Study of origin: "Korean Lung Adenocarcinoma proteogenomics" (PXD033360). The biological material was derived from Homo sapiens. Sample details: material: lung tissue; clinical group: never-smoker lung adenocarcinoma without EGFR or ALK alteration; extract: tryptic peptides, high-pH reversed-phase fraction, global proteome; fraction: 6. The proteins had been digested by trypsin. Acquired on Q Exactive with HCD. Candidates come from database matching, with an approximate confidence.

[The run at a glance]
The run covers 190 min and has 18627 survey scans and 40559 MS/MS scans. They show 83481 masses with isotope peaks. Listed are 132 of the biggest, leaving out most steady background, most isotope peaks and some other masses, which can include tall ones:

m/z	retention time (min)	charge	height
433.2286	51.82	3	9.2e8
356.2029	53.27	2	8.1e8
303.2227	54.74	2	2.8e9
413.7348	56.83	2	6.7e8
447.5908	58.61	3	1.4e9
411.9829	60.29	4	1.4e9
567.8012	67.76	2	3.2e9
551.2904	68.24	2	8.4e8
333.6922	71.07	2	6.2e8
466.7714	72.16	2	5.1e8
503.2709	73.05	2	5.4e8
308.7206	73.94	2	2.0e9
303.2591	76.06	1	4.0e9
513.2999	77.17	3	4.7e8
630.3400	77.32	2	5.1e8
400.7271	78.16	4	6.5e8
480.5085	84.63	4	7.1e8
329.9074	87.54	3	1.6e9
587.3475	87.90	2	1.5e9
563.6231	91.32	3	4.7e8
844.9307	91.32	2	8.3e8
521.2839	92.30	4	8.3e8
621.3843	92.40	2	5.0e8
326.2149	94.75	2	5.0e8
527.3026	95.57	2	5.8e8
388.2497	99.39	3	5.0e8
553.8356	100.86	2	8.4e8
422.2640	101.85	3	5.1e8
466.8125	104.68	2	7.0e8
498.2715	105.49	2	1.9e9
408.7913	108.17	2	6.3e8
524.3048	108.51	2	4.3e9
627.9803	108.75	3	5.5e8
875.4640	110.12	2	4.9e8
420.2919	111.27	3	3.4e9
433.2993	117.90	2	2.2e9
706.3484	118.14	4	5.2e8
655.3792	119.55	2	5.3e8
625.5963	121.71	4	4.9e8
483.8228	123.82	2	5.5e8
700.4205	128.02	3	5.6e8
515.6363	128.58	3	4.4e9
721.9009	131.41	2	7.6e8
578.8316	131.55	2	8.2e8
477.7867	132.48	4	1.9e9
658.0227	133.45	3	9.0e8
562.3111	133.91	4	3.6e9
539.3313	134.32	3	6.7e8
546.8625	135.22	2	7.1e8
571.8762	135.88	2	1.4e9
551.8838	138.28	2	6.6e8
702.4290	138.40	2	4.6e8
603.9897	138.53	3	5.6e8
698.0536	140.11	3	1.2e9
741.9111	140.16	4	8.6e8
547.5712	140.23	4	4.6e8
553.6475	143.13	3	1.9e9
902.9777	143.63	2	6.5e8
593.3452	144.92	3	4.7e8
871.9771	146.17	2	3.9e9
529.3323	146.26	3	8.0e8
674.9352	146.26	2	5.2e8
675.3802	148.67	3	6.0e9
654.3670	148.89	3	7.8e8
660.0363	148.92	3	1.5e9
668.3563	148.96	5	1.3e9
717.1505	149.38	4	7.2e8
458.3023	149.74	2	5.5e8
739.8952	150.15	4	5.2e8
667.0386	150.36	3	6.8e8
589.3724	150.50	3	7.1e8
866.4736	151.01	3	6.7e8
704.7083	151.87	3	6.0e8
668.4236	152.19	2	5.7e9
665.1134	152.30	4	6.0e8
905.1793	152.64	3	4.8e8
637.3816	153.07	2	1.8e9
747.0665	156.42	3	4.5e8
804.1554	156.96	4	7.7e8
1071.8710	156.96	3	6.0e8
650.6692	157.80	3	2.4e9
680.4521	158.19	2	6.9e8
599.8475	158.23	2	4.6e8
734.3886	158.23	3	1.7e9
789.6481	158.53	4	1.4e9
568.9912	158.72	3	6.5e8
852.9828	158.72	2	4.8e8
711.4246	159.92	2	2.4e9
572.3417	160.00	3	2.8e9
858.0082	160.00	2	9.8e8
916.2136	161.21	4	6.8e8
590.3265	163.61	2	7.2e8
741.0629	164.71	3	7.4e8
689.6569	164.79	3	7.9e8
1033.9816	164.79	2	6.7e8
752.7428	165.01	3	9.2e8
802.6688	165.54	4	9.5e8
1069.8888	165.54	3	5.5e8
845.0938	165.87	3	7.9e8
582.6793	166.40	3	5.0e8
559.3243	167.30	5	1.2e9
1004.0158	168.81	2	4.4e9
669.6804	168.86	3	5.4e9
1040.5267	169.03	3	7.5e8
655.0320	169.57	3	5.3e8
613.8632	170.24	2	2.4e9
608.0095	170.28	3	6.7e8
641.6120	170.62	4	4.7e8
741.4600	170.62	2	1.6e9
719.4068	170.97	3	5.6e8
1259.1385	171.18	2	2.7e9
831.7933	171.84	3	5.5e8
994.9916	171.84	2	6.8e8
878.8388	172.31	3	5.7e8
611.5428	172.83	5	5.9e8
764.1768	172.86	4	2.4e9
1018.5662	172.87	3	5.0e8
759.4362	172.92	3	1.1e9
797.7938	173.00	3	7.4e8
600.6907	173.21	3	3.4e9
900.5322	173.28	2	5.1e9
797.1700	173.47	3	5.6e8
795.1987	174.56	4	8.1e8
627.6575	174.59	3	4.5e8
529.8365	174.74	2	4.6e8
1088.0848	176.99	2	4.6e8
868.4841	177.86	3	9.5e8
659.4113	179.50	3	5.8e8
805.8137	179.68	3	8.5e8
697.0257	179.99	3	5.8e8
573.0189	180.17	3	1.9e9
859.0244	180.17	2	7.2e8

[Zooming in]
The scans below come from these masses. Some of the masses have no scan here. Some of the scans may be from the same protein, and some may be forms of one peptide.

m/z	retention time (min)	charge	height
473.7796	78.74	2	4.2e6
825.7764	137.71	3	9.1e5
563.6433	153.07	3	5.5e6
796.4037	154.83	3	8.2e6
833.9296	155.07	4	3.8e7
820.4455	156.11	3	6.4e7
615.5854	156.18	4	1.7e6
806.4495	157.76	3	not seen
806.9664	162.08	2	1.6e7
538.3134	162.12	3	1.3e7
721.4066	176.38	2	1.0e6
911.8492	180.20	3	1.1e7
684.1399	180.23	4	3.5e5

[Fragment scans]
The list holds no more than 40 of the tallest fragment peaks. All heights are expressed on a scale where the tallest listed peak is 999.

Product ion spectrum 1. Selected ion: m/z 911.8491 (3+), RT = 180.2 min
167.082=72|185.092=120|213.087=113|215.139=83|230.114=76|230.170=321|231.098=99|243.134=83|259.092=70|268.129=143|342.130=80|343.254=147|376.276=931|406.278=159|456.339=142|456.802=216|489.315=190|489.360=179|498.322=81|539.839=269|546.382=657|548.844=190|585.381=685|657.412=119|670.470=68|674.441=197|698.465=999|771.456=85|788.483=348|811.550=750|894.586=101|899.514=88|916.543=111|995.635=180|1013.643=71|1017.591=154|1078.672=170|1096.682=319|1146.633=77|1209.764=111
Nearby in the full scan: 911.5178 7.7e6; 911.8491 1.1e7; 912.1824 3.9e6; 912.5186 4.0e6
Peak assignments: y1 +K(tmt) = 376.276, y2 +I = 489.360, y3 +G = 546.382, y4 +Q = 674.441, y5 +N = 788.483, y6 +Q = 916.543, y7 +T = 1017.591, y8 +E = 1146.633, b1 +(tmt)-L = 343.254, b2 +L = 456.339, b3 +E = 585.381, b4 +I = 698.465, b5 +I = 811.550, b7 +TT = 1013.643, y4-NH3 = 657.412, y5-NH3 = 771.456, y6-NH3 = 899.514, b6-H2O = 894.586, b7-H2O = 995.635, b8-H2O = 1096.682, b9-H2O = 1209.764, a4 = 670.470, internal-ET-H2O = 213.087, internal-IT = 215.139, internal-TQ = 230.114, internal-ET = 231.098, internal-LE = 243.134, internal-EE = 259.092, whole tag = 230.170
Likeliest peptide: (tmt)-LLEIITTTIEETETQNQGIK(tmt) via the M+1 peak
ID confidence: 99%

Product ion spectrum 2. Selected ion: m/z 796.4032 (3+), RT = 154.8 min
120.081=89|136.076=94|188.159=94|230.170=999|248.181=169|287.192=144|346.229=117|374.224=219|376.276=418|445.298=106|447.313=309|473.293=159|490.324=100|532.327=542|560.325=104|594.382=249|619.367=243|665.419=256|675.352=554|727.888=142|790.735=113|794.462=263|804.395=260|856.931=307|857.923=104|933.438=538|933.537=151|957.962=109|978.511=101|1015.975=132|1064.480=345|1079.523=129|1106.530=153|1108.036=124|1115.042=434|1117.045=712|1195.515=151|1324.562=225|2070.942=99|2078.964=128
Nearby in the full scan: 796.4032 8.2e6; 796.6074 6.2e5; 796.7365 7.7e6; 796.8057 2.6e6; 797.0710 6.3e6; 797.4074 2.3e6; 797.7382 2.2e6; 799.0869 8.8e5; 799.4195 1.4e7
Peak assignments: y1 +K(tmt) = 376.276, y2 +A = 447.313, y3 +F = 594.382, y4 +A = 665.419, y5 +E = 794.462, y7 2+ +LR = 532.327, y10 2+ +MME = 727.888, y12 2+ +EE = 856.931, y14 2+ +SD = 957.962, b1 +(tmt)-G = 287.192, b2 +S = 374.224, b3 +V = 473.293, b4 +S = 560.325, b5 +D = 675.352, b6 +E = 804.395, b7 +E = 933.438, b8 +M = 1064.480, b9 +M = 1195.515, b10 +E = 1324.562, y6-NH3 = 933.537, a2 = 346.229, a3 = 445.298, prec-NH3 3+ = 790.735, imm(F) = 120.081, whole tag = 230.170
Likeliest peptide: (tmt)-GSVSDEEMMELREAFAK(tmt)
ID confidence: 99%

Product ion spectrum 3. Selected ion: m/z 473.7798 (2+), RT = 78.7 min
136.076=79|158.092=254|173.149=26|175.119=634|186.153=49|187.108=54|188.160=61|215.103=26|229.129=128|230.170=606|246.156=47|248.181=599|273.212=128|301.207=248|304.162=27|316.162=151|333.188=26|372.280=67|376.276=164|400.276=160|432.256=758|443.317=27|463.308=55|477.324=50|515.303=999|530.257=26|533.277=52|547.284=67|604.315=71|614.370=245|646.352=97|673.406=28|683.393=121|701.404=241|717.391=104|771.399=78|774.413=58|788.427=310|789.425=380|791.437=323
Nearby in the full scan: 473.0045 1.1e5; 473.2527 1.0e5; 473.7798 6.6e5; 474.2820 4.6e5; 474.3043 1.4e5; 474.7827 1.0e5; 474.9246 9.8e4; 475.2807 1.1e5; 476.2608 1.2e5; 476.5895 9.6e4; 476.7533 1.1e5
Peak assignments: y1 +R = 175.119, y2 +A = 246.156, y3 +S = 333.188, y4 +V = 432.256, y5 +D = 547.284, y6 +V = 646.352, b1 +(tmt)-A = 301.207, b2 +V = 400.276, b3 +D = 515.303, b4 +V = 614.370, b5 +S = 701.404, y1-NH3 = 158.092, y2-NH3 = 229.129, y3-NH3 = 316.162, y5-NH3 = 530.257, b5-H2O = 683.393, a1 = 273.212, a2 = 372.280, a5 = 673.406, internal-VS = 187.108, internal-VD = 215.103, whole tag = 230.170
Likeliest peptide: (tmt)-AVDVSAR
ID confidence: 99%

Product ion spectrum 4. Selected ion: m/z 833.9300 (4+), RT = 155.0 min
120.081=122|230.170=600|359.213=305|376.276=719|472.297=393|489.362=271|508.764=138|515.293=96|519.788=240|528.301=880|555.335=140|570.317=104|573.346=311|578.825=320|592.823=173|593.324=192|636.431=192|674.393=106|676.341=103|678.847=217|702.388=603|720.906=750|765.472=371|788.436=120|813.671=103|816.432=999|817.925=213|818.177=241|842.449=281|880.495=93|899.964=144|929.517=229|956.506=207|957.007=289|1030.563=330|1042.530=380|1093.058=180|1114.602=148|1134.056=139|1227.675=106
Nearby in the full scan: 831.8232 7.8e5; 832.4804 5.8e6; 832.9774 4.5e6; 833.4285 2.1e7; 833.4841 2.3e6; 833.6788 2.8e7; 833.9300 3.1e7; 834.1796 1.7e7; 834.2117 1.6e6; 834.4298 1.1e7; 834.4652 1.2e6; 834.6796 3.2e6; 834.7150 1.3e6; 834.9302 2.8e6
Peak assignments: y1 +K(tmt) = 376.276, y2 +I = 489.362, y3 +F = 636.431, y4 +E = 765.472, y5 +D = 880.495, y7 +SF = 1114.602, y8 +I = 1227.675, y10 2+ +GR = 720.906, y12 2+ +QD = 842.449, y13 2+ +D = 899.964, y14 2+ +L = 956.506, y16 2+ +GD = 1042.530, y17 2+ +T = 1093.058, b1 +(tmt)-E = 359.213, b2 +I = 472.297, b3 +T = 573.346, b4 +E = 702.388, b5 +N = 816.432, b6 +L = 929.517, b3-H2O = 555.335, a4 = 674.393, a5 = 788.436, imm(F) = 120.081, whole tag = 230.170, y14 2+ 13C = 957.007
Likeliest peptide: (tmt)-EITENLM(ox)ATGDLDQDGRISFDEFIK(tmt) via the M+1 peak
ID confidence: 90%

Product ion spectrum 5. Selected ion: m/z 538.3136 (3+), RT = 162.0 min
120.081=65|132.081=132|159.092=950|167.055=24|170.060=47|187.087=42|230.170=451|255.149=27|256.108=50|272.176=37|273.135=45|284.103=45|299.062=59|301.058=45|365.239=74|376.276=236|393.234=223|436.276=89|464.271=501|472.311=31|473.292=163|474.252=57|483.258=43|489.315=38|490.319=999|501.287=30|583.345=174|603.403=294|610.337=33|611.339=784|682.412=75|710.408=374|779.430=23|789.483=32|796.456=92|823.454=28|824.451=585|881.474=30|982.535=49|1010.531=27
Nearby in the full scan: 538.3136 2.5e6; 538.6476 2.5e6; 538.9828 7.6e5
Peak assignments: y1 +K(tmt) = 376.276, y2 +N = 490.319, y3 +I = 603.403, y4 +W = 789.483, b1 +(tmt)-Y = 393.234, b2 +A = 464.271, b3 +F = 611.339, b4 +V = 710.408, b5 +N = 824.451, b6 +W = 1010.531, y2-H2O = 472.311, y2-NH3 = 473.292, a1 = 365.239, a2 = 436.276, a3 = 583.345, a4 = 682.412, a5 = 796.456, a6 = 982.535, imm(F) = 120.081, imm(W) = 159.092, whole tag = 230.170
Likeliest peptide: (tmt)-YAFVNWINK(tmt)
ID confidence: 99%

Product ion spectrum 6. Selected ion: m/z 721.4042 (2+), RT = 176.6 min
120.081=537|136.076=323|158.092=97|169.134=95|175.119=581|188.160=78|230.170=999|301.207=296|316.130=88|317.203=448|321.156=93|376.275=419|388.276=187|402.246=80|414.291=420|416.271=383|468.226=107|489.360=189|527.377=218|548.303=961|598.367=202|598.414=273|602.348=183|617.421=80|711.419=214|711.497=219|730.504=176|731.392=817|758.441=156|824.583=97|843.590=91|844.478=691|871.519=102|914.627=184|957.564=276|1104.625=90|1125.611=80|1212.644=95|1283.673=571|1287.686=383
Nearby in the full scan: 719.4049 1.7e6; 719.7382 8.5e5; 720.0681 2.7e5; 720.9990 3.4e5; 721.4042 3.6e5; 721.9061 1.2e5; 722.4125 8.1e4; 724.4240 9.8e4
Peak assignments: y1 +R = 175.119, y5 = 711.419, y8 +VWE = 1125.611, b1 +(tmt)-S = 317.203, b2 +V = 416.271, b3 +W = 602.348, b4 +E = 731.392, b5 +L = 844.478, b6 +L = 957.564, b7 +F = 1104.625, y1-NH3 = 158.092, y2-NH3 = 321.156, y3-NH3 = 468.226, a2 = 388.276, internal-WE = 316.130, imm(F) = 120.081, imm(Y) = 136.076, whole tag = 230.170
Likeliest peptide: (tmt)-SVWELLFYR
ID confidence: 99%

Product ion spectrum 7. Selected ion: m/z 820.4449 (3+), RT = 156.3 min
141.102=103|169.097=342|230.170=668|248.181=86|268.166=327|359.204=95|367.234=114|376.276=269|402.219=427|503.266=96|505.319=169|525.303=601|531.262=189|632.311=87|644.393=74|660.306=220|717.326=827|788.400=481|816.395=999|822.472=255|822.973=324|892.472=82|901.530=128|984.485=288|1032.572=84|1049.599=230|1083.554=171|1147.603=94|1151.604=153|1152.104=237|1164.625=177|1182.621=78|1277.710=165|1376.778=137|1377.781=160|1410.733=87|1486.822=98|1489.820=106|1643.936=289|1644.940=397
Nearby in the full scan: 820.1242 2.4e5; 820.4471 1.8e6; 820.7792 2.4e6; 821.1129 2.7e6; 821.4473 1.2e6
Peak assignments: y1 +K(tmt) = 376.276, y2 +E = 505.319, y7 = 1049.599, y7 2+ = 525.303, y8 +D = 1164.625, y9 +I = 1277.710, y10 +V = 1376.778, y13 +PAV = 1643.936, y13 2+ = 822.472, b2 +(tmt)-GD = 402.219, b3 +E = 531.262, b4 +E = 660.306, b5 +G = 717.326, b6 +V = 816.395, b8 +PA = 984.485, b9 +V = 1083.554, b10 +V = 1182.621, b12 +ID = 1410.733, y3-NH3 = 644.393, y6-NH3 = 901.530, y7-NH3 = 1032.572, y8-NH3 = 1147.603, a3 = 503.266, a4 = 632.311, a6 = 788.400, internal-PA-CO = 141.102, internal-PA = 169.097, internal-VPA = 268.166, internal-VPAV = 367.234, whole tag = 230.170, y13 2+ 13C = 822.973, y10 13C = 1377.781, y13 13C = 1644.940
Likeliest peptide: (tmt)-GDEEGVPAVVIDMSGLREK(tmt)
ID confidence: 99%

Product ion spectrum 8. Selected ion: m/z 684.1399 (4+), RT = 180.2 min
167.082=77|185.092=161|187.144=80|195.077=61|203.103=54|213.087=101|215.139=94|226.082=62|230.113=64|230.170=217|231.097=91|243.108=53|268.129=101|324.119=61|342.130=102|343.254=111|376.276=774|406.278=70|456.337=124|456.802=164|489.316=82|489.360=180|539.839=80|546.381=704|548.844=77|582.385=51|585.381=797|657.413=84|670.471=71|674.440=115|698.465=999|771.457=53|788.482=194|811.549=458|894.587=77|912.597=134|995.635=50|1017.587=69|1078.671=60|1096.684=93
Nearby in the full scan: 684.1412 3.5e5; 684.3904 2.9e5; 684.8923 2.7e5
Peak assignments: y1 +K(tmt) = 376.276, y2 +I = 489.360, y3 +G = 546.381, y4 +Q = 674.440, y5 +N = 788.482, y7 +TQ = 1017.587, b1 +(tmt)-L = 343.254, b2 +L = 456.337, b3 +E = 585.381, b4 +I = 698.465, b5 +I = 811.549, b6 +T = 912.597, y4-NH3 = 657.413, y5-NH3 = 771.457, b6-H2O = 894.587, b7-H2O = 995.635, b8-H2O = 1096.684, a4 = 670.471, internal-TT-H2O = 185.092, internal-IT-CO = 187.144, internal-TT = 203.103, internal-ET-H2O = 213.087, internal-IT = 215.139, internal-TQ = 230.113, internal-ET = 231.097, internal-QN = 243.108, whole tag = 230.170
Likeliest peptide: (tmt)-LLEIITTTIEETETQNQGIK(tmt) via the M+1 peak
ID confidence: 99%

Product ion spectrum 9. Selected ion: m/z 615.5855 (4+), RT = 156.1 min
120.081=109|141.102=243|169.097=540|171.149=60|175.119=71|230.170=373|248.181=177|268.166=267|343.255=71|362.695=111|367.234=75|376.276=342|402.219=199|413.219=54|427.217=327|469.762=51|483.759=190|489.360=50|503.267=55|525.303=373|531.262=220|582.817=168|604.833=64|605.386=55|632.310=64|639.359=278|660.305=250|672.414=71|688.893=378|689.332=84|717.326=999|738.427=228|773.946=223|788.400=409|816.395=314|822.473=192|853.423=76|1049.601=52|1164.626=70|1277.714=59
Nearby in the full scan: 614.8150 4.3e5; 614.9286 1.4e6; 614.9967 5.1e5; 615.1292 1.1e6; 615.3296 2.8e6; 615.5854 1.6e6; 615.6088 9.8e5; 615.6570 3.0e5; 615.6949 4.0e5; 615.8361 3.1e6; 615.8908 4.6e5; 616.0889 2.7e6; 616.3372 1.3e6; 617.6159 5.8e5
Same neutral mass as scan 7, at another charge and at about the same time. Recurring here: scan 7's b5, b6, y1, y7, y7 2+, y8, y9 and y13 2+.
Peak assignments: y1 +K(tmt) = 376.276, y7 = 1049.601, y7 2+ = 525.303, y8 +D = 1164.626, y8 2+ = 582.817, y9 +I = 1277.714, y9 2+ = 639.359, y10 2+ +V = 688.893, y11 2+ +V = 738.427, y12 2+ +A = 773.946, y13 2+ +P = 822.473, b2 +(tmt)-GD = 402.219, b3 +E = 531.262, b4 +E = 660.305, b5 +G = 717.326, b6 +V = 816.395, a3 = 503.267, a4 = 632.310, a5 = 689.332, a6 = 788.400, internal-PA-CO = 141.102, internal-PA = 169.097, internal-VPA = 268.166, internal-VPAV = 367.234, whole tag = 230.170
Likeliest peptide: (tmt)-GDEEGVPAVVIDMSGLREK(tmt)
ID confidence: 99%

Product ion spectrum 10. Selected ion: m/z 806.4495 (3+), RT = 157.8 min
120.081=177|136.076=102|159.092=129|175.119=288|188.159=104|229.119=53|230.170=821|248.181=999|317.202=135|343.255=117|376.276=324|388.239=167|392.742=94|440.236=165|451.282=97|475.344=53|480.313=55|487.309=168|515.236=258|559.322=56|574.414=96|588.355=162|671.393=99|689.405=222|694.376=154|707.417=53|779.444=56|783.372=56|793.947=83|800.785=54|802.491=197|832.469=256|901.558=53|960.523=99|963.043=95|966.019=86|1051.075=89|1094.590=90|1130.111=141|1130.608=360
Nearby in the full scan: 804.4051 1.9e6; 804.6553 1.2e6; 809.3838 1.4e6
Peak assignments: y1 +R = 175.119, y7 = 832.469, y8 +Q = 960.523, y12 2+ = 694.376, y17 2+ = 966.019, y19 2+ +AV = 1051.075, b1 +(tmt)-S = 317.202, b2 +A = 388.239, b3 +V = 487.309, b4 +T = 588.355, b5 +T = 689.405, b6 +L = 802.491, b7 +V = 901.558, b5-H2O = 671.393, prec-NH3 3+ = 800.785, imm(F) = 120.081, whole tag = 230.170
Likeliest peptide: (tmt)-SAVTTLVEAAERQPLQATFR
ID confidence: 99%

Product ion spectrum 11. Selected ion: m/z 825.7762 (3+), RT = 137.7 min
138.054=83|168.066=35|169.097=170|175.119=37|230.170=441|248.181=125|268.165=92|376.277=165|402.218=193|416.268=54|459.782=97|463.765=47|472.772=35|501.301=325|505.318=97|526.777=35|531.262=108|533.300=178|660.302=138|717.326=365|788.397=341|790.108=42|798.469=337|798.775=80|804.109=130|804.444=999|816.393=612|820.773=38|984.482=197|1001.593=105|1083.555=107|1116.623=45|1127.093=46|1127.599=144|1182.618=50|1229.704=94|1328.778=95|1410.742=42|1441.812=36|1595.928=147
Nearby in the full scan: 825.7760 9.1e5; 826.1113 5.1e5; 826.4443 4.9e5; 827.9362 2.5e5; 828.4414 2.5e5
Compared with scan 9, the neutral mass is about 15.99 Da heavier. Recurring here: scan 9's b2, b3, b4, b5, b6 and y1. Shifted by that mass, divided by the ion's charge: that scan's y7 2+ to 533.300.
Peak assignments: y1 +K(tmt) = 376.277, y2 +E = 505.318, y5 2+ +GLR = 416.268, y6 2+ +S = 459.782, y7 2+ +M(ox) = 533.300, b2 +(tmt)-GD = 402.218, b3 +E = 531.262, b4 +E = 660.302, b5 +G = 717.326, b6 +V = 816.393, b8 +PA = 984.482, b9 +V = 1083.555, b10 +V = 1182.618, b12 +ID = 1410.742, y7-CH4SO = 1001.593, y7-CH4SO 2+ = 501.301, y8-CH4SO = 1116.623, y9-CH4SO = 1229.704, y10-CH4SO = 1328.778, y13-CH4SO = 1595.928, a6 = 788.397, prec-CH4SO 3+ = 804.444, internal-VPA = 268.165, whole tag = 230.170
Likeliest peptide: (tmt)-GDEEGVPAVVIDM(ox)SGLREK(tmt)
ID confidence: 99%

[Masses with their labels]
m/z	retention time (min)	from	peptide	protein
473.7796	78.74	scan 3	(tmt)-AVDVSAR	EPPK1
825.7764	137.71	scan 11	(tmt)-GDEEGVPAVVIDM(ox)SGLREK(tmt)	LCP1
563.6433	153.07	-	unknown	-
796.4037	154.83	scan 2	(tmt)-GSVSDEEMMELREAFAK(tmt)	LCP1
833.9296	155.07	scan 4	(tmt)-EITENLM(ox)ATGDLDQDGRISFDEFIK(tmt) via the M+1 peak	LCP1
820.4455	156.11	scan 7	(tmt)-GDEEGVPAVVIDMSGLREK(tmt)	LCP1
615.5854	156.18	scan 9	(tmt)-GDEEGVPAVVIDMSGLREK(tmt)	LCP1
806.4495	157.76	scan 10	(tmt)-SAVTTLVEAAERQPLQATFR	EPPK1
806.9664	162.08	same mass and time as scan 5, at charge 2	(tmt)-YAFVNWINK(tmt)	LCP1 (or a close relative)
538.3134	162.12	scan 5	(tmt)-YAFVNWINK(tmt)	LCP1 (or a close relative)
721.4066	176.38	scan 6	(tmt)-SVWELLFYR	EPPK1
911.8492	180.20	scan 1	(tmt)-LLEIITTTIEETETQNQGIK(tmt) via the M+1 peak	EPPK1
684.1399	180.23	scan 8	(tmt)-LLEIITTTIEETETQNQGIK(tmt) via the M+1 peak	EPPK1

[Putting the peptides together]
- Scans 1, 3, 6, 8 and 10: 4 peptides of Epiplakin (EPPK1, P58107). These scans cover residues 268-274, 1503-1522, 1827-1846 and 2453-2461 of its 5088 residues.
- Scans 2, 4, 5, 7, 9 and 11: 4 peptides of Plastin-2 (LCP1, P13796). These scans cover residues 4-20, 52-76, 124-132 and 310-328 of its 627 residues. 1 of the peptides could also come from a close relative.